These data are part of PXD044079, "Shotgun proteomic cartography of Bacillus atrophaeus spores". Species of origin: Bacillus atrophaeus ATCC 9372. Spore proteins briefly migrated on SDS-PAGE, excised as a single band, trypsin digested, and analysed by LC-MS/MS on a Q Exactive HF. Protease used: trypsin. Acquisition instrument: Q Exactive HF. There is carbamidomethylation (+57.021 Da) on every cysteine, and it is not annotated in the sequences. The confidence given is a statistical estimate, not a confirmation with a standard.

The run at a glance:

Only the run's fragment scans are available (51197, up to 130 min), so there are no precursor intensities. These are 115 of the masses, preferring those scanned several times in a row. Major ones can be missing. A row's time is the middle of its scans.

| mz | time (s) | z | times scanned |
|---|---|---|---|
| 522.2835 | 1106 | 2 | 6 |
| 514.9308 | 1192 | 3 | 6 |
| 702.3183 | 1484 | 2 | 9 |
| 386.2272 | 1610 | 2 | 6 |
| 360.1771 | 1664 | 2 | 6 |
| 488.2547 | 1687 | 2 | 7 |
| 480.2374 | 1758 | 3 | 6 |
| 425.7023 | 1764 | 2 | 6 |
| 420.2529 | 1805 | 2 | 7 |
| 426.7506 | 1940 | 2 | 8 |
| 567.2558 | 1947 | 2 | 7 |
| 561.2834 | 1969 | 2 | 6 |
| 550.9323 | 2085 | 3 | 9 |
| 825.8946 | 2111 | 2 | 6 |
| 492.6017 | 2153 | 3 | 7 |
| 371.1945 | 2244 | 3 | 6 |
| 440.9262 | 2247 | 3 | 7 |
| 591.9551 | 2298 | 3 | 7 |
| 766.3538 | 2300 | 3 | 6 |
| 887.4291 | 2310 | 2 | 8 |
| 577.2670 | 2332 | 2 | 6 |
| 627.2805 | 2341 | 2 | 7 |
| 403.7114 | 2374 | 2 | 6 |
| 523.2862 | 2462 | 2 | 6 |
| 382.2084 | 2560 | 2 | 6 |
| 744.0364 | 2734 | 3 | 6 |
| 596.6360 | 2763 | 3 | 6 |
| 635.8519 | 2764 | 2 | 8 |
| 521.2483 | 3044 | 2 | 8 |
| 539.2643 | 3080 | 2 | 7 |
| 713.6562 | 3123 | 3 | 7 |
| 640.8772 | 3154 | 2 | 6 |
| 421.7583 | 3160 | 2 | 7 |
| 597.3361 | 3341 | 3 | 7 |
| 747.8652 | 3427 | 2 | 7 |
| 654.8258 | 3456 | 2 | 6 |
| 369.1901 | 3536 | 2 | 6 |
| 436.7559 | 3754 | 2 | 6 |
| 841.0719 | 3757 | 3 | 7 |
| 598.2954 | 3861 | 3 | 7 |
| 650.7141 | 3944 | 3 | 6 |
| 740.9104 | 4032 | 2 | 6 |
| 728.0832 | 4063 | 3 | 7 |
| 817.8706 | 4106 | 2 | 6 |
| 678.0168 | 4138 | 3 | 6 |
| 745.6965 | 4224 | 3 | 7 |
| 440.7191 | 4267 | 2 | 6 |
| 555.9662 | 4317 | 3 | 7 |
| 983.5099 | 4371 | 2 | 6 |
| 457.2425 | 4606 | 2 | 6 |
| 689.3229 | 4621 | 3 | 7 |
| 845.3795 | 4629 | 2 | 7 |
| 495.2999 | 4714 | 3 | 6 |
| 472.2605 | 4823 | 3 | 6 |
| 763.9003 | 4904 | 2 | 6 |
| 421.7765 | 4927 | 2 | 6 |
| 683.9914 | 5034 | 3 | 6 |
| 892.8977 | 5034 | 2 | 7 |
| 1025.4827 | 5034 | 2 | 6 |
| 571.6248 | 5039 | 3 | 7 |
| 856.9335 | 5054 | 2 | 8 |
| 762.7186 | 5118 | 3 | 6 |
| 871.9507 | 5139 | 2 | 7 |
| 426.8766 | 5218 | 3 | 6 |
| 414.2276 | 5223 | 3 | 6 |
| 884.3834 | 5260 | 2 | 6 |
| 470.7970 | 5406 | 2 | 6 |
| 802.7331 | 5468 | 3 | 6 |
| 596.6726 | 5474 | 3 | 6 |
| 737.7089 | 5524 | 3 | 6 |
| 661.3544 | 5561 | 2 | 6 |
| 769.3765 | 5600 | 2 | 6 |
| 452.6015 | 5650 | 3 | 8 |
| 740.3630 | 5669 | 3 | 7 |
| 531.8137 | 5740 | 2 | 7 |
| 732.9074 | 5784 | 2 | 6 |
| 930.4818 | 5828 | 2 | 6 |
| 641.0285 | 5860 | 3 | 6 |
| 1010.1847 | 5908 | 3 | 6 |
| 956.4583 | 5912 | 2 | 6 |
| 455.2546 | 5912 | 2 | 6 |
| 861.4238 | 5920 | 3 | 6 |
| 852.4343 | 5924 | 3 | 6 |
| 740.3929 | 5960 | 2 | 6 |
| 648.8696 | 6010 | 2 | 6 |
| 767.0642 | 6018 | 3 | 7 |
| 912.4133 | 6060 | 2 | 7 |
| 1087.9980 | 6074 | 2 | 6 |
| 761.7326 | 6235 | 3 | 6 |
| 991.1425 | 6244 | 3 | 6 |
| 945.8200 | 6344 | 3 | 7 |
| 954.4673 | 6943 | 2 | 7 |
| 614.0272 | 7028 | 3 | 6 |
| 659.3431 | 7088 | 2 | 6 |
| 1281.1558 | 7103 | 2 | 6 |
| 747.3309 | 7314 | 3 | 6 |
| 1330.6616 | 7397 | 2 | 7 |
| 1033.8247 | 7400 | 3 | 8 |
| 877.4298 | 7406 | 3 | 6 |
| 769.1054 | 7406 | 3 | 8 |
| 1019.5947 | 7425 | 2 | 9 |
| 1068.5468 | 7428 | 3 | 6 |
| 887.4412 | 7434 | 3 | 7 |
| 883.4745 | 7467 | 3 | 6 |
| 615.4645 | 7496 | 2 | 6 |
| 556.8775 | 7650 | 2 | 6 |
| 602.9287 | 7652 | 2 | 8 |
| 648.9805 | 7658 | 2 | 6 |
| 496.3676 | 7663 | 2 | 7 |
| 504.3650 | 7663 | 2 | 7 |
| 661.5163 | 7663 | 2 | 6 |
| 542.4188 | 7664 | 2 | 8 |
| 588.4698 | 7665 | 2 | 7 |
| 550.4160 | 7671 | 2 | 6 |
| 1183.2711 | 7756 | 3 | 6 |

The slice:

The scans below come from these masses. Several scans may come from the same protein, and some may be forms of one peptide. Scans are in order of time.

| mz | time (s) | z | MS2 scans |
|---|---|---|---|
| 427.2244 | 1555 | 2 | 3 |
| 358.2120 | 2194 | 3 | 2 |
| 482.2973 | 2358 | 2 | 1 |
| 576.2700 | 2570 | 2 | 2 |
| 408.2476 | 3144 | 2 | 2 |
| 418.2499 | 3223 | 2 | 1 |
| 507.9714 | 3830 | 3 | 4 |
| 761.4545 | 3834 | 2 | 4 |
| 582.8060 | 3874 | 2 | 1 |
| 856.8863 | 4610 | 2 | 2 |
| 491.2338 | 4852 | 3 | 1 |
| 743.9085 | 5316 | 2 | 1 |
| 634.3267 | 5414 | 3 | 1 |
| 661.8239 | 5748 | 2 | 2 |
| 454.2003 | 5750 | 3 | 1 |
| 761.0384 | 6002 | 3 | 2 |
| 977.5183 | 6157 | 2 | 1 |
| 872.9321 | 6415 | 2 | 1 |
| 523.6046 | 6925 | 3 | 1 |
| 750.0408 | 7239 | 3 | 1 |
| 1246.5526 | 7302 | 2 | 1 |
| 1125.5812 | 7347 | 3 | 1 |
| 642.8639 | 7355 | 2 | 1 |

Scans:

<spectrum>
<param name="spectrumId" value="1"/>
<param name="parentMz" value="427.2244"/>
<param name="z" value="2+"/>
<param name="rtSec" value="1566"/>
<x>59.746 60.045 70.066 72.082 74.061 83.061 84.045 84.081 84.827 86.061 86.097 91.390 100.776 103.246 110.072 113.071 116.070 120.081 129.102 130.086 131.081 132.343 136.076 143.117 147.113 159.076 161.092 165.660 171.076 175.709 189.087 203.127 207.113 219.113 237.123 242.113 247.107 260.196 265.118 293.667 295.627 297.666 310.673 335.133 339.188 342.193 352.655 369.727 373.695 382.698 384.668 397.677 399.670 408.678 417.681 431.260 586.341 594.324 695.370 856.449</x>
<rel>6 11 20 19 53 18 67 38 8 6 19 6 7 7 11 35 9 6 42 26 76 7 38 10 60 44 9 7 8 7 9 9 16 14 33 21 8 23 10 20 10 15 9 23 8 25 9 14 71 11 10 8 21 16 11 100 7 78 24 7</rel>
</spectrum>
Explained peaks: y1 (147.113) | y2 (260.196) | y4 (431.260) | y5 (594.324) | y5++ (297.666) | y6 (695.370) | b2 (159.076) | y1-H2O (129.102) | y1-NH3 (130.086) | y6-H2O++ (339.188) | y7-H2O++ (382.698) | b3-H2O (242.113) | a2 (131.081) | internal-ST-CO (161.092) | internal-ST-H2O (171.076) | internal-ST (189.087) | internal-TY-CO (237.123) | internal-TY-H2O (247.107) | internal-TY (265.118) | internal-YGN (335.133) | imm. S (60.045) | imm. T (74.061) | imm. K-NH3 (84.081) | imm. L/I (86.097) | imm. Y (136.076)
Peptide call: ASTYGNLK
How sure: 0.99
Protein: Phosphoenolpyruvate-protein phosphotransferase (BATR1942_04720, A0ABM5LVL8)

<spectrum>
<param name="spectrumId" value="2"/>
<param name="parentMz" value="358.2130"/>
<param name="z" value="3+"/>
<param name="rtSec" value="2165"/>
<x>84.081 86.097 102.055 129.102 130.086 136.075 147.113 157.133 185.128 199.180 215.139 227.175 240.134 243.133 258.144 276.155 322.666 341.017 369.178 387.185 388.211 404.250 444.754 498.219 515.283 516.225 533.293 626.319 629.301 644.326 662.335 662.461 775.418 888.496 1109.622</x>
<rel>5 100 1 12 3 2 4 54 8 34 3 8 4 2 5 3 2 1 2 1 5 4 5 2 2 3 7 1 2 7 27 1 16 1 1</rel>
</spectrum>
Explained peaks: y1 (147.113) | y2 (276.155) | y3 (404.250) | y4 (533.293) | y5 (662.335) | y6 (775.418) | y6++ (388.211) | y7 (888.496) | y7++ (444.754) | b2 (185.128) | y1-H2O (129.102) | y1-NH3 (130.086) | y2-H2O (258.144) | y4-H2O (515.283) | y5-H2O (644.326) | y5-H2O++ (322.666) | a2 (157.133) | internal-IL-CO (199.180) | internal-LE-CO (215.139) | internal-IL (227.175) | internal-LE (243.133) | internal-EEK-H2O (369.178) | internal-EEK (387.185) | internal-EEKE (516.225) | imm. K-NH3 (84.081) | imm. L/I (86.097) | imm. E (102.055)
Peptide call: AILLEEKEK
How sure: 0.99
Protein: Phosphoenolpyruvate-protein phosphotransferase (BATR1942_04720, A0ABM5LVL8)

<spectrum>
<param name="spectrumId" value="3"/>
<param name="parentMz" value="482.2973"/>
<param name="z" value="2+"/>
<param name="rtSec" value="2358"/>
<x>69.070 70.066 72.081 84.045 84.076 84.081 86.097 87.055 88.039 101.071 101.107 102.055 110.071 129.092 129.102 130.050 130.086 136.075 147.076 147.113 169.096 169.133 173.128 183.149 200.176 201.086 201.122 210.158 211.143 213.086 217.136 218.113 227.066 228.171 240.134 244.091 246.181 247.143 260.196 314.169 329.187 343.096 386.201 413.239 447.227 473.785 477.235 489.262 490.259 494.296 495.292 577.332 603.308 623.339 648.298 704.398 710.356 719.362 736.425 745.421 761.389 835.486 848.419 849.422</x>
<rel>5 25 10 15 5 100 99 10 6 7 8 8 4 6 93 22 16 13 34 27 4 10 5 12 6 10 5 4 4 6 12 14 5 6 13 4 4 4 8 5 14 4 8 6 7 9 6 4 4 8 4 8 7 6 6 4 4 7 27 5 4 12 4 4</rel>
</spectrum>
Explained peaks: y1 (147.113) | y2 (260.196) | y4 (494.296) | y5 (623.339) | y6 (736.425) | y7 (835.486) | b2 (228.171) | b6 (704.398) | y1-H2O (129.102) | y1-NH3 (130.086) | b2-H2O (210.158) | b2-NH3 (211.143) | a1 (101.107) | a2 (200.176) | precursor-NH3++ (473.785) | internal-IEA (314.169) | internal-VIEA (413.239) | internal-IEAY (477.235) | imm. V (72.081) | imm. E-H2O (84.045) | imm. K-NH3 (84.081) | imm. L/I (86.097) | imm. E (102.055) | imm. Y (136.075)
Peptide call: KVIEAYIK
How sure: 0.99
Protein: Terpene family molecule synthase (BATR1942_08880, A0ABM5LY68)

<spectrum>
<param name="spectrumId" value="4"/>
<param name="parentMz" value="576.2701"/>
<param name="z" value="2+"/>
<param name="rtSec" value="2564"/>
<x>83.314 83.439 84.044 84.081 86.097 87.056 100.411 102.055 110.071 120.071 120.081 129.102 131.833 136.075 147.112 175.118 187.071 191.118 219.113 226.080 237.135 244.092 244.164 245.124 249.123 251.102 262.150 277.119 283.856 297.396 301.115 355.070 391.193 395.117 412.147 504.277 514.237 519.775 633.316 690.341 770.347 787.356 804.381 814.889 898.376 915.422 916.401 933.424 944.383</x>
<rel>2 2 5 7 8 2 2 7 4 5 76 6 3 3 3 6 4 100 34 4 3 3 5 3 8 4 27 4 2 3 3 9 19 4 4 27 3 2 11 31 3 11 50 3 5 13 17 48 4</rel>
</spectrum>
Explained peaks: y1 (175.118) | y2 (262.150) | y3 (391.193) | y4 (504.277) | y5 (633.316) | y6 (690.341) | y7 (804.381) | y8 (933.424) | b2 (219.113) | y2-NH3 (245.124) | y7-NH3 (787.356) | y8-H2O (915.422) | y8-NH3 (916.401) | a2 (191.118) | internal-GE (187.071) | internal-EN-H2O (226.080) | internal-EN (244.092) | internal-FE-CO (249.123) | internal-FE (277.119) | internal-ENG (301.115) | imm. E-H2O (84.044) | imm. L/I (86.097) | imm. N (87.056) | imm. E (102.055) | imm. F (120.081)
Peptide call: AFENGEIESR
How sure: 0.99
Protein: Terpene family molecule synthase (BATR1942_08880, A0ABM5LY68)

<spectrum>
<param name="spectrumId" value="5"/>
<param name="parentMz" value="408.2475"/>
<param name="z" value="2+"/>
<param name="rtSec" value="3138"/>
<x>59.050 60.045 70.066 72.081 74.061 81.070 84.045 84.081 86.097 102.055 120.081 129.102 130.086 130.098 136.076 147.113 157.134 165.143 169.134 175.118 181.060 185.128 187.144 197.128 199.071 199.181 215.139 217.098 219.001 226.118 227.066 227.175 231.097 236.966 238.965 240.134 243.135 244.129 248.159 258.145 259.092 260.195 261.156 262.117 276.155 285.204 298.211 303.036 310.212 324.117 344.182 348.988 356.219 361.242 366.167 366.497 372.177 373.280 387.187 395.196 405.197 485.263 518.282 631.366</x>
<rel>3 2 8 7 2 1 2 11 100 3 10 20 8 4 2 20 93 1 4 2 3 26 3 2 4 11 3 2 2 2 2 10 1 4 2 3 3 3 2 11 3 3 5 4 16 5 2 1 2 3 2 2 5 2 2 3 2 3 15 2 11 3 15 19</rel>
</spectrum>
Against scan 2, the neutral mass is about 257.14 Da lighter. Recurring here: scan 2's b2, y1 and y2. Moved by the same mass: that scan's y5 to 405.197 (y3 here), y6 to 518.282 (y4 here), y7 to 631.366 (y5 here).
Explained peaks: y1 (147.113) | y2 (276.155) | y3 (405.197) | y4 (518.282) | y5 (631.366) | b2 (185.128) | b3 (298.211) | y1-H2O (129.102) | y1-NH3 (130.086) | y2-H2O (258.145) | y3-H2O (387.187) | a2 (157.134) | internal-IL-CO (199.181) | internal-LE-CO (215.139) | internal-IL (227.175) | internal-EE-CO (231.097) | internal-LE (243.135) | internal-EE (259.092) | internal-LLE (356.219) | internal-LEE (372.177) | internal-LLEE (485.263) | imm. E-H2O (84.045) | imm. K-NH3 (84.081) | imm. L/I (86.097) | imm. E (102.055)
Peptide call: AILLEEK
How sure: 0.99
Protein: Phosphoenolpyruvate-protein phosphotransferase (BATR1942_04720, A0ABM5LVL8)

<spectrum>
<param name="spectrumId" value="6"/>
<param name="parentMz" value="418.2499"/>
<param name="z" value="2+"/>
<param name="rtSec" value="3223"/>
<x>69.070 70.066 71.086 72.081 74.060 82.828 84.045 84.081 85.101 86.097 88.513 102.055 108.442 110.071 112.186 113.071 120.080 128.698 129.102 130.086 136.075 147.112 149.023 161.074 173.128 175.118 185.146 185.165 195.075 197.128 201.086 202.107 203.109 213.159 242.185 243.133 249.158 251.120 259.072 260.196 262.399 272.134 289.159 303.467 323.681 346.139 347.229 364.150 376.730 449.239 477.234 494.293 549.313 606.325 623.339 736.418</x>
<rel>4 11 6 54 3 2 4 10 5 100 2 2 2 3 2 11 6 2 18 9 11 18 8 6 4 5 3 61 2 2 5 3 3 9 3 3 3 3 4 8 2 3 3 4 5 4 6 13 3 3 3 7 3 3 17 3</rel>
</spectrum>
Relative to scan 3, the neutral mass is about 128.09 Da lighter. Recurring here: scan 3's y1, y2, y4, y5 and y6.
Explained peaks: y1 (147.112) | y2 (260.196) | y4 (494.293) | y5 (623.339) | y6 (736.418) | b2 (213.159) | y1-H2O (129.102) | y1-NH3 (130.086) | y2-H2O (242.185) | a2 (185.165) | internal-EA (201.086) | internal-IE (243.133) | internal-EAY-H2O (346.139) | internal-EAY (364.150) | internal-IEAY (477.234) | imm. V (72.081) | imm. E-H2O (84.045) | imm. K-NH3 (84.081) | imm. L/I (86.097) | imm. E (102.055) | imm. Y (136.075)
Peptide call: VIEAYIK
How sure: 0.99
Protein: Terpene family molecule synthase (BATR1942_08880, A0ABM5LY68)

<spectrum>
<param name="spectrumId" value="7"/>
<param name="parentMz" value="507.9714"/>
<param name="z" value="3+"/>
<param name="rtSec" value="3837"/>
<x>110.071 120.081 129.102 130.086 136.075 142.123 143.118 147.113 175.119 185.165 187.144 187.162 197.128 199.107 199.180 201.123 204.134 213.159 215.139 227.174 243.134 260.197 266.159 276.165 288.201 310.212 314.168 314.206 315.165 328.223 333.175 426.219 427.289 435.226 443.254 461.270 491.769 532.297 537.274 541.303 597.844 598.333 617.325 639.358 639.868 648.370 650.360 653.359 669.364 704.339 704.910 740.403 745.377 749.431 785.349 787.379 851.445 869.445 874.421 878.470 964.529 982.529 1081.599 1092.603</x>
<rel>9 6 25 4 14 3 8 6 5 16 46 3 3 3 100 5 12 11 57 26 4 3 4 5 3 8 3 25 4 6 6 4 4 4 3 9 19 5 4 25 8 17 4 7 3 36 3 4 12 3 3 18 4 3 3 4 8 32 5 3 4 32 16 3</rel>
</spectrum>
Explained peaks: y1 (147.113) | y2 (204.134) | y3 (333.175) | y4 (461.270) | y5 (598.333) | y6 (669.364) | y7 (740.403) | y8 (869.445) | y8++ (435.226) | y9 (982.529) | y9++ (491.769) | y10 (1081.599) | y10++ (541.303) | y11++ (597.844) | y12++ (648.370) | y13++ (704.910) | b2 (227.174) | b3 (328.223) | y1-H2O (129.102) | y1-NH3 (130.086) | y3-H2O (315.165) | y8-H2O++ (426.219) | y10-H2O++ (532.297) | y12-H2O++ (639.358) | b3-H2O (310.212) | a2 (199.180) | internal-LV-CO (185.165) | internal-IT-CO (187.144) | internal-IT-H2O (197.128) | internal-LV (213.159) | internal-IT (215.139) | internal-IE (243.134) | internal-HK (266.159) | internal-IEA (314.168) | internal-TLV (314.206) | internal-ITLV (427.289) | imm. H (110.071)
Peptide call: LITLVIEAAHKEGK
How sure: 0.99
Protein: Phosphoenolpyruvate-protein phosphotransferase (BATR1942_04720, A0ABM5LVL8)

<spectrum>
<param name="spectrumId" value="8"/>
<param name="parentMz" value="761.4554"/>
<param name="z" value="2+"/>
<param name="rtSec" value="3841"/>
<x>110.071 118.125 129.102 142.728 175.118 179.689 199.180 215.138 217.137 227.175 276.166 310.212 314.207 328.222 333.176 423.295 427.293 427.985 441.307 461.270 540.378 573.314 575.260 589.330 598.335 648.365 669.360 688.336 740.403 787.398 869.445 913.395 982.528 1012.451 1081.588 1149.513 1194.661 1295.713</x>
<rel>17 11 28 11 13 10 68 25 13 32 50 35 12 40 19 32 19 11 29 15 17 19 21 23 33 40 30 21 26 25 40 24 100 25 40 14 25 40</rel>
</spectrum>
The same neutral mass as scan 7, at another charge and at about the same time. Recurring here: scan 7's y4, y5, y6, y7, y8, y9, y10 and y12++.
Explained peaks: y3 (333.176) | y4 (461.270) | y5 (598.335) | y6 (669.360) | y7 (740.403) | y8 (869.445) | y9 (982.528) | y10 (1081.588) | y11 (1194.661) | y12 (1295.713) | y12++ (648.365) | b2 (227.175) | b3 (328.222) | b4 (441.307) | b5 (540.378) | y1-H2O (129.102) | y11-NH3++ (589.330) | b3-H2O (310.212) | b4-H2O (423.295) | a2 (199.180) | internal-IT (215.138) | internal-TLV (314.207) | internal-ITLV (427.293) | imm. H (110.071)
Peptide call: LITLVIEAAHKEGK
How sure: 0.99
Protein: Phosphoenolpyruvate-protein phosphotransferase (BATR1942_04720, A0ABM5LVL8)

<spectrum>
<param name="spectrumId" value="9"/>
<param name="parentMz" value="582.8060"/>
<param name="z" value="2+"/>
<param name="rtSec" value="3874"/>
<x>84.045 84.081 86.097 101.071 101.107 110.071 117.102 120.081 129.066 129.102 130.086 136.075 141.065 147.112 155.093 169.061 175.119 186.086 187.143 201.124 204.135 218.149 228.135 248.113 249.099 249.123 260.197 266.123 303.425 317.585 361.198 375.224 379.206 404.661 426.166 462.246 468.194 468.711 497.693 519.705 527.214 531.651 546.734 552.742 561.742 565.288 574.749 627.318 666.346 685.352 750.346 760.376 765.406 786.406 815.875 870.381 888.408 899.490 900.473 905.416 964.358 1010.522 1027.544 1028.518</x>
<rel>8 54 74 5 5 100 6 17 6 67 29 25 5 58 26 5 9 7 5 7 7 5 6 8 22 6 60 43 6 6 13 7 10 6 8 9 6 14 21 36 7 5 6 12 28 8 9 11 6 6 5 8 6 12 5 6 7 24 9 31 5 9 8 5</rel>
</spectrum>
Explained peaks: y1 (147.112) | y2 (260.197) | y3 (375.224) | y5 (685.352) | y6 (786.406) | y7 (899.490) | y8 (1027.544) | b2 (266.123) | b3 (379.206) | b5 (627.318) | b7 (905.416) | y1-H2O (129.102) | y1-NH3 (130.086) | y8-NH3 (1010.522) | b2-H2O (248.113) | b2-NH3 (249.099) | b3-H2O (361.198) | b4-H2O (462.246) | internal-TF (249.123) | internal-FYD (426.166) | internal-TFYD (527.214) | imm. Q-NH3 (84.045) | imm. K-NH3 (84.081) | imm. L/I (86.097) | imm. Q (101.071) | imm. K (101.107) | imm. H (110.071) | imm. F (120.081) | imm. Y (136.075)
Peptide call: HQLTFYDIK
How sure: 0.99
Protein: Terpene family molecule synthase (BATR1942_08880, A0ABM5LY68)

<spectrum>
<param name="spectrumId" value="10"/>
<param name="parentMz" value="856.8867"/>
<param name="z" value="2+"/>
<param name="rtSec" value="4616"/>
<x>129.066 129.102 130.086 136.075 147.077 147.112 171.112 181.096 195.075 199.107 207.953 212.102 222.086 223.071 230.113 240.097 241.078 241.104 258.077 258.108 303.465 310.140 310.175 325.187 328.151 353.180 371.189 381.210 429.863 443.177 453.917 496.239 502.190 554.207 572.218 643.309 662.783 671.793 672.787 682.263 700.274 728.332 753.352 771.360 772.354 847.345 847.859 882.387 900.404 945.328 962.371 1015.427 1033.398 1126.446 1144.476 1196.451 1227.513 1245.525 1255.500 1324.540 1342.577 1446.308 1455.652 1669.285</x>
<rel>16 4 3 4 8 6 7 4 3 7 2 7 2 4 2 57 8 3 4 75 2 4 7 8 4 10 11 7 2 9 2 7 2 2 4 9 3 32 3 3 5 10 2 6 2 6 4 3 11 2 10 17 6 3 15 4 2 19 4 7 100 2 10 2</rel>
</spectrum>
Explained peaks: y1 (147.112) | y2 (310.175) | y3 (381.210) | y4 (496.239) | y5 (643.309) | y6 (771.360) | y7 (900.404) | y8 (1015.427) | y9 (1144.476) | y10 (1245.525) | y11 (1342.577) | y11++ (671.793) | y12 (1455.652) | y12++ (728.332) | b2 (258.108) | b3 (371.189) | y1-H2O (129.102) | y1-NH3 (130.086) | y6-H2O (753.352) | y7-H2O (882.387) | y10-H2O (1227.513) | y11-H2O++ (662.783) | b2-H2O (240.097) | b2-NH3 (241.078) | b3-H2O (353.180) | a2 (230.113) | internal-PT-CO (171.112) | internal-PT-H2O (181.096) | internal-PT (199.107) | internal-PTE-H2O (310.140) | internal-PTE (328.151) | internal-PTED (443.177) | internal-PTEDE (572.218) | internal-PTEDEQ (700.274) | imm. Y (136.075)
Peptide call: EQLPTEDEQFDAYK
How sure: 0.99
Protein: Phosphoenolpyruvate-protein phosphotransferase (BATR1942_04720, A0ABM5LVL8)

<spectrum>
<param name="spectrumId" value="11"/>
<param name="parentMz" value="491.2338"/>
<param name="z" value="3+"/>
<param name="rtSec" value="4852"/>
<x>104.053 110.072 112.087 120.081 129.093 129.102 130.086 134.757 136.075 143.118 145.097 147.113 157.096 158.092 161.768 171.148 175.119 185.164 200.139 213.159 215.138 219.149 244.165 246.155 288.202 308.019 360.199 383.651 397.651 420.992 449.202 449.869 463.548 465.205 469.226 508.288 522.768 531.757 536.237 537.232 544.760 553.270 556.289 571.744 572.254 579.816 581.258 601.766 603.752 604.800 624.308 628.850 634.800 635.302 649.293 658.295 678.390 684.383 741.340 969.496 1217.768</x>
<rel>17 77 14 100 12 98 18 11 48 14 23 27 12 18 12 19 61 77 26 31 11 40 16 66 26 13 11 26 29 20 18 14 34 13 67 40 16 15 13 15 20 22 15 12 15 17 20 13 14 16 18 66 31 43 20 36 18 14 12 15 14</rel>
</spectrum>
Explained peaks: y1 (175.119) | y4 (508.288) | y6 (678.390) | y10++ (537.232) | y11++ (601.766) | y12++ (658.295) | b2 (157.096) | y1-NH3 (158.092) | y12-H2O++ (649.293) | b6-NH3 (553.270) | a2 (129.102) | imm. R-NH3 (112.087) | imm. Y (136.075)
Peptide call: GVLENGGEAVGLYR and a calcium ion in place of two protons (+37.947 Da), position not fixed by the fragments
How sure: 0.40
Protein: Phosphoenolpyruvate-protein phosphotransferase (BATR1942_04720, A0ABM5LVL8), if the peptide is right

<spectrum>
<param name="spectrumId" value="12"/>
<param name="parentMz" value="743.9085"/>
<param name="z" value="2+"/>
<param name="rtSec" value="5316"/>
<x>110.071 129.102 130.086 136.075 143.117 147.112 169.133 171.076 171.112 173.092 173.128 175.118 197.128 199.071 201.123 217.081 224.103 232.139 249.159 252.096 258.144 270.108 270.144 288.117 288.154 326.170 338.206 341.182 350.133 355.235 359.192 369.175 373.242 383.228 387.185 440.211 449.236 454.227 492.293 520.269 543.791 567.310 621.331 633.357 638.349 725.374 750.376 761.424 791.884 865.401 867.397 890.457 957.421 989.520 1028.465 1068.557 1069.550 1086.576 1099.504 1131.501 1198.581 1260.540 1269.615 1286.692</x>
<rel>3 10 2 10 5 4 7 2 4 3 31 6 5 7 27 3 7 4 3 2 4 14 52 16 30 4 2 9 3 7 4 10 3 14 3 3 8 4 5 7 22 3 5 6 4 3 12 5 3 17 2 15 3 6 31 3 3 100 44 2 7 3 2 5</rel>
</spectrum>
Explained peaks: y1 (147.112) | y4 (449.236) | y5 (520.269) | y6 (633.357) | y7 (761.424) | y8 (890.457) | y9 (989.520) | y10 (1086.576) | y10++ (543.791) | y12 (1286.692) | b2 (201.123) | b3 (288.154) | y1-H2O (129.102) | y1-NH3 (130.086) | y2-NH3 (258.144) | y10-H2O (1068.557) | y10-NH3 (1069.550) | b3-H2O (270.144) | b4-H2O (383.228) | a2 (173.128) | internal-PV-CO (169.133) | internal-PV (197.128) | internal-PVE (326.170) | internal-LASS (359.192) | internal-PVEQ (454.227) | internal-PVEQL (567.310) | internal-PVEQLA (638.349)
Peptide call: SLSIPVEQLASSQK
How sure: 0.99
Protein: Terpene family molecule synthase (BATR1942_08880, A0ABM5LY68)
Looks chimeric with: ESAVAYDEEFLGR, charge 2, m/z 743.35; its peaks: y1 (175.118) | b2 (217.081) | y2 (232.139) | b3 (288.117) | b4 (387.185) | y4 (492.293) | y5 (621.331) | y6 (750.376) | y7 (865.401) | y8 (1028.465) | y9 (1099.504) | y11 (1269.615)

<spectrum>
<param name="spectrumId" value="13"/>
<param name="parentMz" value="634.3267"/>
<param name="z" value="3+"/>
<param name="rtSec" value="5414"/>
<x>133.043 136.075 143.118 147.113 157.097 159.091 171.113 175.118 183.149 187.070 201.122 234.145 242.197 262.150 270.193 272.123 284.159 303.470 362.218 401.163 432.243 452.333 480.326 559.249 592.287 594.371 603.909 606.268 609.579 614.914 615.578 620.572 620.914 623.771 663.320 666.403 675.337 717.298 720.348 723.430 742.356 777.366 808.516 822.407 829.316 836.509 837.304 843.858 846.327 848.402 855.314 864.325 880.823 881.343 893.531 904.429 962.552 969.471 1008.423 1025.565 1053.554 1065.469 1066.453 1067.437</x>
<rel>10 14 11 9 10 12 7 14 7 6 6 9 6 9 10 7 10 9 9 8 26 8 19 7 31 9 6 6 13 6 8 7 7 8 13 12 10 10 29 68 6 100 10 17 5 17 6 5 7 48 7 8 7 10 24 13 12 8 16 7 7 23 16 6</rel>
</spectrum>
Explained peaks: y1 (175.118) | y2 (262.150) | y5 (592.287) | y6 (663.320) | y7 (720.348) | y8 (777.366) | y9 (848.402) | y10 (1008.423) | y11 (1065.469) | b2 (270.193) | b4 (480.326) | b5 (666.403) | b6 (723.430) | b6++ (362.218) | b7 (836.509) | b8 (893.531) | b9 (1053.554) | a2 (242.197) | a4 (452.333) | a7 (808.516) | a9 (1025.565) | internal-GL-CO (143.118) | internal-GL (171.113) | internal-LS (201.122) | imm. C(cam) (133.043) | imm. W (159.091)
Peptide call: RIPIWGLGCAGGACGLSR
How sure: 0.99
Protein: Terpene family molecule synthase (BATR1942_08880, A0ABM5LY68)

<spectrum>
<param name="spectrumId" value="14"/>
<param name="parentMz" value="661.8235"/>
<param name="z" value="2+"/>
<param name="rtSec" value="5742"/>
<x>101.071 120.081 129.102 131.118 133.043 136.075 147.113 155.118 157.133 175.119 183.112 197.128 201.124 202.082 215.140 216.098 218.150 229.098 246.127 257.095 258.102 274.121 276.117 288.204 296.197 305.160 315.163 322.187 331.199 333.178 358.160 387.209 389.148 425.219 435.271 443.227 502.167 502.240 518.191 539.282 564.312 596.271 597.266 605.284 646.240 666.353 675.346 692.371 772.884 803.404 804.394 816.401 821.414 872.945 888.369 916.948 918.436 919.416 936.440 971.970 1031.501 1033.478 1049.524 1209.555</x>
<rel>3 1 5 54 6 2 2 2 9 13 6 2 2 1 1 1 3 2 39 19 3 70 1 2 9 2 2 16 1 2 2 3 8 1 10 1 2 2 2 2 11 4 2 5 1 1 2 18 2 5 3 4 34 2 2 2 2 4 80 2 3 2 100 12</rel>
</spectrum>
Explained peaks: y1 (175.119) | y2 (322.187) | y3 (435.271) | y4 (564.312) | y5 (692.371) | y6 (821.414) | y7 (936.440) | y8 (1049.524) | y9 (1209.555) | y9++ (605.284) | b2 (274.121) | b3 (387.209) | b7 (888.369) | y2-NH3 (305.160) | y5-NH3 (675.346) | y6-H2O (803.404) | y6-NH3 (804.394) | y7-H2O (918.436) | y7-NH3 (919.416) | y9-H2O++ (596.271) | a2 (246.127) | internal-LDE (358.160) | internal-CLD (389.148) | internal-CLDE (518.191) | imm. Q (101.071) | imm. F (120.081) | imm. C(cam) (133.043)
Peptide call: LCLDEQEIFR
How sure: 0.99
Protein: Phosphoenolpyruvate-protein phosphotransferase (BATR1942_04720, A0ABM5LVL8)

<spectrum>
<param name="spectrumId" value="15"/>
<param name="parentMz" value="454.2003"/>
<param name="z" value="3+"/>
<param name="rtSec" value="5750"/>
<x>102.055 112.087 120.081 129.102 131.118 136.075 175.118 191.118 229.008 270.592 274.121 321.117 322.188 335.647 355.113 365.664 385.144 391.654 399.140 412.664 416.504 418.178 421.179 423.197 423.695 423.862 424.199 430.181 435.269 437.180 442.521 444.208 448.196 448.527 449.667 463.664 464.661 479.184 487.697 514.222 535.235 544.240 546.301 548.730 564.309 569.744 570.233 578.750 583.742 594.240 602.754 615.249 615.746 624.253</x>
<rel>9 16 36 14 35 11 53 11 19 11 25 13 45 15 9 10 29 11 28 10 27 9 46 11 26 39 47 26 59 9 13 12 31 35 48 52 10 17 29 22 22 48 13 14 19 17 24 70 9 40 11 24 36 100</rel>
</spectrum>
Compared with scan 14, this peptide measures about 37.95 Da heavier. The peaks in common include scan 14's b2, y1, y2, y3 and y4. Shifted by that mass, divided by the ion's charge: that scan's y9++ to 624.253.
Explained peaks: y1 (175.118) | y2 (322.188) | y3 (435.269) | y4 (564.309) | y6++ (430.181) | y7++ (487.697) | y8++ (544.240) | y9++ (624.253) | y9+++ (416.504) | b2 (274.121) | y4-H2O (546.301) | y6-H2O++ (421.179) | y7-NH3++ (479.184) | y8-H2O++ (535.235) | y9-H2O++ (615.249) | y9-NH3++ (615.746) | precursor-H2O+++ (448.196) | precursor-NH3+++ (448.527) | imm. E (102.055) | imm. R-NH3 (112.087) | imm. F (120.081)
Peptide call: LCLDEQEIFR + a calcium ion in place of two protons (+37.947 Da) (site open)
How sure: 0.90
Protein: Phosphoenolpyruvate-protein phosphotransferase (BATR1942_04720, A0ABM5LVL8)

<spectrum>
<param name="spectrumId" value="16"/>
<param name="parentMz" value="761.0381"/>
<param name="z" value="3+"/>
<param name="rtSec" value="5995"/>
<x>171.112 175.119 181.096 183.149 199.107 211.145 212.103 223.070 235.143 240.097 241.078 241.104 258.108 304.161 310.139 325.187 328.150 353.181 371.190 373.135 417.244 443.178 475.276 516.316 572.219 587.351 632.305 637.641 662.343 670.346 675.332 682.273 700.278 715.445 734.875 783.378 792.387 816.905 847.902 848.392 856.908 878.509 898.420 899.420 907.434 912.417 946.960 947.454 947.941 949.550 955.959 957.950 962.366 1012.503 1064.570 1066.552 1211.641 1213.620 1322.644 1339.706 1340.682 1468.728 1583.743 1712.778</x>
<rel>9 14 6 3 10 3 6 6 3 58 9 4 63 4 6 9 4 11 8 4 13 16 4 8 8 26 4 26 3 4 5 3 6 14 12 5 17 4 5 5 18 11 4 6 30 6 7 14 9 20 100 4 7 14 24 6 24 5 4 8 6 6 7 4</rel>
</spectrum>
Relative to scan 10, this peptide measures about 568.33 Da heavier. Recurring here: that scan's b2 and b3. Shifted by that mass: scan 10's y1 to 715.445 (y6 here), y2 to 878.509 (y7 here), y3 to 949.550 (y8 here), y4 to 1064.570 (y9 here), y5 to 1211.641 (y10 here).
Explained peaks: y1 (175.119) | y2 (304.161) | y3 (417.244) | y4 (516.316) | y5 (587.351) | y6 (715.445) | y7 (878.509) | y8 (949.550) | y8++ (475.276) | y9 (1064.570) | y10 (1211.641) | y11 (1339.706) | y11++ (670.346) | y12 (1468.728) | y12++ (734.875) | y13++ (792.387) | y14++ (856.908) | y15++ (907.434) | y16++ (955.959) | y16+++ (637.641) | y17++ (1012.503) | y17+++ (675.332) | b2 (258.108) | b3 (371.190) | y13-H2O++ (783.378) | y14-H2O++ (847.902) | y14-NH3++ (848.392) | y15-H2O++ (898.420) | y16-H2O++ (946.960) | y16-NH3++ (947.454) | b2-H2O (240.097) | b3-H2O (353.181) | internal-AV (171.112) | internal-PT-H2O (181.096) | internal-LP-CO (183.149) | internal-PT (199.107) | internal-LP (211.145) | internal-PTE-H2O (310.139) | internal-PTE (328.150) | internal-DEQ (373.135) | internal-PTED (443.178) | internal-PTEDE (572.219) | internal-PTEDEQ (700.278)
Peptide call: EQLPTEDEQFDAYKAVLER
How sure: 0.99
Protein: Phosphoenolpyruvate-protein phosphotransferase (BATR1942_04720, A0ABM5LVL8)

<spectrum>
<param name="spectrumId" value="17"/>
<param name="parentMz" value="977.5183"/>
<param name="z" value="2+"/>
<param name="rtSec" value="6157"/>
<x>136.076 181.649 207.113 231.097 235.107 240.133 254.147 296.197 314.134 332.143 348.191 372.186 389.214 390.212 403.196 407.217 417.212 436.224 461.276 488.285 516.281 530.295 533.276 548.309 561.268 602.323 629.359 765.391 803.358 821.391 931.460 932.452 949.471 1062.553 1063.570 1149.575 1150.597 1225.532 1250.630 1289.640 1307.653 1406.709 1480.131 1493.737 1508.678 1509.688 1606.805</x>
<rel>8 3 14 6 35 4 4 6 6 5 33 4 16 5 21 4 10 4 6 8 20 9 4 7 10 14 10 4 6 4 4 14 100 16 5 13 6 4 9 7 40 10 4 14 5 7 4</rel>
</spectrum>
Explained peaks: y3 (389.214) | y4 (488.285) | y5 (602.323) | y6 (765.391) | y8 (949.471) | y9 (1062.553) | y10 (1149.575) | y11 (1250.630) | y12 (1307.653) | y13 (1406.709) | y14 (1493.737) | b2 (235.107) | b3 (348.191) | b4 (461.276) | b5 (548.309) | y3-NH3 (372.186) | y8-H2O (931.460) | y8-NH3 (932.452) | y12-H2O (1289.640) | b5-H2O (530.295) | b6-H2O (629.359) | a2 (207.113) | internal-PSYNV (561.268) | imm. Y (136.076)
Peptide call: AYILSVGTSIPSYNVNQK
How sure: 0.99
Protein: Terpene family molecule synthase (BATR1942_08880, A0ABM5LY68)

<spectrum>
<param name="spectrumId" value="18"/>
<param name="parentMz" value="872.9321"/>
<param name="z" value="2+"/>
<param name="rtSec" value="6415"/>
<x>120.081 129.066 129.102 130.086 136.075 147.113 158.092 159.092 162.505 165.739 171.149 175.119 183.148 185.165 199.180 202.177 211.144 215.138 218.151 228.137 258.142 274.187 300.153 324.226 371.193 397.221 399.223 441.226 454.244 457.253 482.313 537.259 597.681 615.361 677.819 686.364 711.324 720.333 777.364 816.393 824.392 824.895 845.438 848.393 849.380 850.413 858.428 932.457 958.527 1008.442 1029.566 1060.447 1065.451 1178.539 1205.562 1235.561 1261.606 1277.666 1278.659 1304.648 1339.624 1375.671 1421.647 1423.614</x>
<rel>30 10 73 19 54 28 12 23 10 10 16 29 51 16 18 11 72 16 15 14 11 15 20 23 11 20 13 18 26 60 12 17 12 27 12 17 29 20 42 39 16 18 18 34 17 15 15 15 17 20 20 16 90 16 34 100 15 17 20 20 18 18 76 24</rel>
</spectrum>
Compared with scan 13, this peptide measures about 156.11 Da lighter. Recurring here: scan 13's y1, y7, y8, y9, y10 and y11. Shifted by that mass: that scan's b4 to 324.226 (b3 here).
Explained peaks: y1 (175.119) | y7 (720.333) | y8 (777.364) | y9 (848.393) | y10 (1008.442) | y11 (1065.451) | y12 (1178.539) | y13 (1235.561) | y14 (1421.647) | y14++ (711.324) | y16++ (816.393) | b2 (211.144) | b3 (324.226) | y1-NH3 (158.092) | a2 (183.148) | internal-AG (129.066) | internal-GLS (258.142) | internal-PIW (397.221) | internal-PIWG (454.244) | imm. W (159.092)
Peptide call: IPIWGLGCAGGACGLSR
How sure: 0.99
Protein: Terpene family molecule synthase (BATR1942_08880, A0ABM5LY68)

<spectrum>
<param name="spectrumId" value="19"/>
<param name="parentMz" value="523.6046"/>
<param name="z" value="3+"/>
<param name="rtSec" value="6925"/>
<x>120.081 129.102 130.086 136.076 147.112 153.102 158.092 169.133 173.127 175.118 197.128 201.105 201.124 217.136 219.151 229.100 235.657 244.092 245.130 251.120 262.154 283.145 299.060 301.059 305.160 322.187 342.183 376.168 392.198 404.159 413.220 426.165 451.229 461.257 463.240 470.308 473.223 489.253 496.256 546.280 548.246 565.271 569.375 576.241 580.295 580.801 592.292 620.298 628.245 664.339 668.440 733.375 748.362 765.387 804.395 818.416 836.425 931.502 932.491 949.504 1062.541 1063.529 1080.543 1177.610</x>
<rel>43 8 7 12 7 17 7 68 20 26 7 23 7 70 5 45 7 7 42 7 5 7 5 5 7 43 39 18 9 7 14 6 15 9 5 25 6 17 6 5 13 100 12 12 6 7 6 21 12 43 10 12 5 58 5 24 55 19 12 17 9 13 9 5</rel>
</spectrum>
Explained peaks: y1 (175.118) | y2 (322.187) | y3 (451.229) | y4 (565.271) | y5 (664.339) | y6 (765.387) | y7 (836.425) | y8 (949.504) | y9 (1080.543) | y10 (1177.610) | b2 (245.130) | b3 (392.198) | b4 (489.253) | b5 (620.298) | b6 (733.375) | y1-NH3 (158.092) | y2-NH3 (305.160) | y4-NH3 (548.246) | y6-NH3 (748.362) | y7-H2O (818.416) | y8-H2O (931.502) | y8-NH3 (932.491) | y9-H2O (1062.541) | y9-NH3 (1063.529) | y10-H2O++ (580.295) | a2 (217.136) | a4 (461.257) | internal-TV-CO (173.127) | internal-PM-CO (201.105) | internal-TV (201.124) | internal-PM (229.100) | internal-NE (244.092) | internal-PMI (342.183) | internal-MFP (376.168) | internal-PMIA (413.220) | imm. F (120.081) | y10-H2O++ M+1 (580.801)
Peptide call: IMFPMIATVNEFR
How sure: 0.99
Protein: Phosphoenolpyruvate-protein phosphotransferase (BATR1942_04720, A0ABM5LVL8)

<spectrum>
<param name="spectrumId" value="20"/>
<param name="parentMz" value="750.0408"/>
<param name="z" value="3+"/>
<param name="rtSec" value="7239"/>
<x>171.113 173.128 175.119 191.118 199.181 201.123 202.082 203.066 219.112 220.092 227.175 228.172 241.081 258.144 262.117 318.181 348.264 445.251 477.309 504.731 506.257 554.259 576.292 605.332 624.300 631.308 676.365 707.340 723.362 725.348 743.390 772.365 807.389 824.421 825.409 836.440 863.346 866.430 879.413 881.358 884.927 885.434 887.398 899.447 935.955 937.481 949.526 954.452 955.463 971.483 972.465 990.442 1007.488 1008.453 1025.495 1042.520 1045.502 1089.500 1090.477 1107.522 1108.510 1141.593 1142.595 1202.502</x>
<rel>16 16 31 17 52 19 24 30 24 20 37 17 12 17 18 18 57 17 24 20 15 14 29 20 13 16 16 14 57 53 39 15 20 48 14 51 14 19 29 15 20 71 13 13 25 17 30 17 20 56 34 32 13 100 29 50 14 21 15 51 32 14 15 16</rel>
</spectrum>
Explained peaks: y2 (220.092) | y6 (725.348) | y7 (824.421) | y8 (971.483) | y9 (1042.520) | y10 (1141.593) | b2 (227.175) | b8 (879.413) | b9 (1008.453) | b10 (1107.522) | y2-H2O (202.082) | y2-NH3 (203.066) | y6-H2O (707.340) | y7-NH3 (807.389) | y8-NH3 (954.452) | y9-NH3 (1025.495) | y16-H2O++ (885.434) | b6-H2O (631.308) | b9-H2O (990.442) | b10-H2O (1089.500) | b11-CH4SO (1142.595) | a2 (199.181) | internal-VA (171.113) | internal-LS-CO (173.128) | internal-AF-CO (191.118) | internal-LS (201.123) | internal-AF (219.112) | internal-VK (228.172) | internal-KE (258.144) | internal-FN (262.117) | internal-VAF (318.181) | y8-NH3 M+1 (955.463)
Peptide call: ILSM[Oxidation]STTEEVVAFVKETFNS
How sure: 0.90
Protein: Phosphoenolpyruvate-protein phosphotransferase (BATR1942_04720, A0ABM5LVL8)
Looks chimeric with: QQAEIAMDEADVIIFMVNGR, charge 3, m/z 750.70; its peaks: y1 (175.119) | y4 (445.251) | y5 (576.292) | y6 (723.362) | b7 (772.365) | y7 (836.440) | b8 (887.398) | y8 (949.526) | b11 (1202.502)

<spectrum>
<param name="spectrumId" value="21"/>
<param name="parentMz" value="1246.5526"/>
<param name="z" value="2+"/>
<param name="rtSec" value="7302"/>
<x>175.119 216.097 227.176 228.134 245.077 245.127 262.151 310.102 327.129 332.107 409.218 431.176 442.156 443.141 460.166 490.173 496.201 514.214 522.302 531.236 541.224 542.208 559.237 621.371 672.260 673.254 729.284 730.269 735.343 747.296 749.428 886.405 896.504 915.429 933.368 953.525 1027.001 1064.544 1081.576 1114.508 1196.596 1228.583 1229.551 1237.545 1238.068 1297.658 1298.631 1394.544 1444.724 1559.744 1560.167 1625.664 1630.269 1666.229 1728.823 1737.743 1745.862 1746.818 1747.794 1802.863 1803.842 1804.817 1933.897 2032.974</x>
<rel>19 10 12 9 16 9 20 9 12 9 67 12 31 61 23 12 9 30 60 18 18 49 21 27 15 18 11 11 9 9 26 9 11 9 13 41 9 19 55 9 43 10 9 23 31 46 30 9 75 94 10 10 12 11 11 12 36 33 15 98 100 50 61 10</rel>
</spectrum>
Explained peaks: y1 (175.119) | y2 (262.151) | y3 (409.218) | y4 (522.302) | y5 (621.371) | y6 (749.428) | y7 (896.504) | y8 (953.525) | y9 (1081.576) | y10 (1196.596) | y11 (1297.658) | y12 (1444.724) | y13 (1559.744) | y15 (1802.863) | y16 (1933.897) | y17 (2032.974) | b2 (216.097) | b4 (460.166) | b5 (559.237) | b7 (747.296) | b8 (933.368) | y2-NH3 (245.127) | y9-NH3 (1064.544) | y14-NH3 (1728.823) | b3-H2O (327.129) | b4-H2O (442.156) | b4-NH3 (443.141) | b5-H2O (541.224) | b5-NH3 (542.208) | b6-H2O (672.260) | b6-NH3 (673.254) | b7-H2O (729.284) | b7-NH3 (730.269) | precursor-H2O++ (1237.545) | internal-QV (228.134) | internal-ED (245.077) | internal-SED (332.107) | internal-SEDV (431.176) | internal-MGWD (490.173)
Peptide call: QSEDVMGWDFTDQGFQVIFSR
How sure: 0.90
Protein: Terpene family molecule synthase (BATR1942_08880, A0ABM5LY68)

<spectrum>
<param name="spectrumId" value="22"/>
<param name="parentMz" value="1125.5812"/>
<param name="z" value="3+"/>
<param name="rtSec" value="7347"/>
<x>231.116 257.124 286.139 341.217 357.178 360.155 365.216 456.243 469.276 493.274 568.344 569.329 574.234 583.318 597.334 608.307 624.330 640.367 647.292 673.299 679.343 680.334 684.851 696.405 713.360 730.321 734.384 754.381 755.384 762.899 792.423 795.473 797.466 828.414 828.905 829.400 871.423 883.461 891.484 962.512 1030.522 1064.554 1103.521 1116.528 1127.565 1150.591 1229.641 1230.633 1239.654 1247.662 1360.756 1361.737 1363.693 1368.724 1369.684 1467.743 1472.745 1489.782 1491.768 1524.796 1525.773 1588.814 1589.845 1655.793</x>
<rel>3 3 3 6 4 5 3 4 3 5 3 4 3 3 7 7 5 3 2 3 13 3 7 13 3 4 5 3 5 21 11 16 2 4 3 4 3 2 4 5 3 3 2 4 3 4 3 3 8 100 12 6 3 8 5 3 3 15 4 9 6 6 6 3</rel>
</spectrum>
Explained peaks: y3 (365.216) | y4 (493.274) | y5 (608.307) | y6 (679.343) | y7 (792.423) | y8 (891.484) | y9 (962.512) | y11 (1150.591) | y12 (1247.662) | y12++ (624.330) | y13 (1360.756) | y14 (1489.782) | b3 (341.217) | b5 (469.276) | b6 (597.334) | b7 (696.405) | b8 (795.473) | b12 (1239.654) | b13 (1368.724) | b14 (1467.743) | b15 (1524.796) | y12-H2O (1229.641) | y12-NH3 (1230.633) | y14-NH3 (1472.745) | internal-MV (231.116) | internal-QAG (257.124) | internal-EVG (286.139) | internal-PSTA (357.178) | internal-PSTAV (456.243) | internal-PSTAVI (569.329)
Peptide call: LVQAGQVVSEDIEVGMMVEIPSTAVIADQFAK
How sure: 0.99
Protein: Phosphoenolpyruvate-protein phosphotransferase (BATR1942_04720, A0ABM5LVL8)

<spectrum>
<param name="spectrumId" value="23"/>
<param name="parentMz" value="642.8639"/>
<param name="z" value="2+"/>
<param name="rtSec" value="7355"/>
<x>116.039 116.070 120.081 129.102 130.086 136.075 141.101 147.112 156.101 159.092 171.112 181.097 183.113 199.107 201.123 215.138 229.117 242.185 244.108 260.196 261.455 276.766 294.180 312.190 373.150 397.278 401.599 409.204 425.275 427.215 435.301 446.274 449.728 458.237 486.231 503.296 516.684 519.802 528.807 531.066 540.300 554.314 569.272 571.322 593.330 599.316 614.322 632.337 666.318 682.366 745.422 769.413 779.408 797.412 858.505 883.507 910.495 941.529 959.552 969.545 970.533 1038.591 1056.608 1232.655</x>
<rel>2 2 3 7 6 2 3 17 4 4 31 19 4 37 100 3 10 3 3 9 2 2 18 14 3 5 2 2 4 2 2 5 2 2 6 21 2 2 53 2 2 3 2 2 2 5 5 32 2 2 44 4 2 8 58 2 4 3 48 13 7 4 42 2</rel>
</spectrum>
Explained peaks: y1 (147.112) | y2 (260.196) | y3 (446.274) | y4 (503.296) | y5 (632.337) | y6 (745.422) | y7 (858.505) | y8 (959.552) | y9 (1056.608) | y9++ (528.807) | b2 (229.117) | b4 (427.215) | b5 (540.300) | y1-H2O (129.102) | y1-NH3 (130.086) | y2-H2O (242.185) | y5-H2O (614.322) | y9-H2O (1038.591) | y9-H2O++ (519.802) | b4-H2O (409.204) | a2 (201.123) | internal-PT-CO (171.112) | internal-PT-H2O (181.097) | internal-PT (199.107) | internal-TL (215.138) | internal-GW (244.108) | internal-IPT-H2O (294.180) | internal-IPT (312.190) | internal-EGW (373.150) | internal-IPTL (425.275) | internal-IEGW (486.231) | internal-PTLIE (554.314) | imm. W (159.092)
Peptide call: DIPTLIEGWLK
How sure: 0.99
Protein: Terpene family molecule synthase (BATR1942_08880, A0ABM5LY68)

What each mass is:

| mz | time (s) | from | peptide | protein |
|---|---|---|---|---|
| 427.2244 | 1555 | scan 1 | ASTYGNLK | Phosphoenolpyruvate-protein phosphotransferase (A0ABM5LVL8) |
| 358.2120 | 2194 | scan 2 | AILLEEKEK | Phosphoenolpyruvate-protein phosphotransferase (A0ABM5LVL8) |
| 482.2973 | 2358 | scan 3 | KVIEAYIK | Terpene family molecule synthase (A0ABM5LY68) |
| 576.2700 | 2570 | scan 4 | AFENGEIESR | Terpene family molecule synthase (A0ABM5LY68) |
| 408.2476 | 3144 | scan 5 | AILLEEK | Phosphoenolpyruvate-protein phosphotransferase (A0ABM5LVL8) |
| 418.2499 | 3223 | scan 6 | VIEAYIK | Terpene family molecule synthase (A0ABM5LY68) |
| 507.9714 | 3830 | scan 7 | LITLVIEAAHKEGK | Phosphoenolpyruvate-protein phosphotransferase (A0ABM5LVL8) |
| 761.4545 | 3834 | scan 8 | LITLVIEAAHKEGK | Phosphoenolpyruvate-protein phosphotransferase (A0ABM5LVL8) |
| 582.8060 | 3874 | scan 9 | HQLTFYDIK | Terpene family molecule synthase (A0ABM5LY68) |
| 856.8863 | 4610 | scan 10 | EQLPTEDEQFDAYK | Phosphoenolpyruvate-protein phosphotransferase (A0ABM5LVL8) |
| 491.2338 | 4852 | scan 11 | GVLENGGEAVGLYR + a calcium ion in place of two protons (+37.947 Da) (site open) (only a guess) | Phosphoenolpyruvate-protein phosphotransferase (A0ABM5LVL8), if the peptide is right |
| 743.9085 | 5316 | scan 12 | SLSIPVEQLASSQK | Terpene family molecule synthase (A0ABM5LY68) |
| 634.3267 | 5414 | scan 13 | RIPIWGLGCAGGACGLSR | Terpene family molecule synthase (A0ABM5LY68) |
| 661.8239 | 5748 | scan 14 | LCLDEQEIFR | Phosphoenolpyruvate-protein phosphotransferase (A0ABM5LVL8) |
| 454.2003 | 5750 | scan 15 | LCLDEQEIFR with a calcium ion in place of two protons (+37.947 Da); the site is not settled | Phosphoenolpyruvate-protein phosphotransferase (A0ABM5LVL8) |
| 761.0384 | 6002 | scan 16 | EQLPTEDEQFDAYKAVLER | Phosphoenolpyruvate-protein phosphotransferase (A0ABM5LVL8) |
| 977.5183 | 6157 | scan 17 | AYILSVGTSIPSYNVNQK | Terpene family molecule synthase (A0ABM5LY68) |
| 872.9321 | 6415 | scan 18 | IPIWGLGCAGGACGLSR | Terpene family molecule synthase (A0ABM5LY68) |
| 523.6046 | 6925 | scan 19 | IMFPMIATVNEFR | Phosphoenolpyruvate-protein phosphotransferase (A0ABM5LVL8) |
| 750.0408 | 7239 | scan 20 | ILSM[Oxidation]STTEEVVAFVKETFNS | Phosphoenolpyruvate-protein phosphotransferase (A0ABM5LVL8) |
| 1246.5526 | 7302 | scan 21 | QSEDVMGWDFTDQGFQVIFSR | Terpene family molecule synthase (A0ABM5LY68) |
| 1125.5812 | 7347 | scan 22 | LVQAGQVVSEDIEVGMMVEIPSTAVIADQFAK | Phosphoenolpyruvate-protein phosphotransferase (A0ABM5LVL8) |
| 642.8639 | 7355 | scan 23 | DIPTLIEGWLK | Terpene family molecule synthase (A0ABM5LY68) |

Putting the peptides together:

- Scans 1, 2, 5, 7, 8, 10, 14, 15, 16, 19, 20 and 22: 10 peptides of Phosphoenolpyruvate-protein phosphotransferase (BATR1942_04720, A0ABM5LVL8). These scans cover residues 305-323, 362-371, 380-400, 404-444, 484-497 and 552-571 of its 571 residues. Scan 11 may belong here too.
- Scans 3, 4, 6, 9, 12, 13, 17, 18, 21 and 23: 10 peptides of Terpene family molecule synthase (BATR1942_08880, A0ABM5LY68). These scans cover residues 2-19, 42-51, 136-153, 231-262, 272-280 and 290-311 of its 365 residues.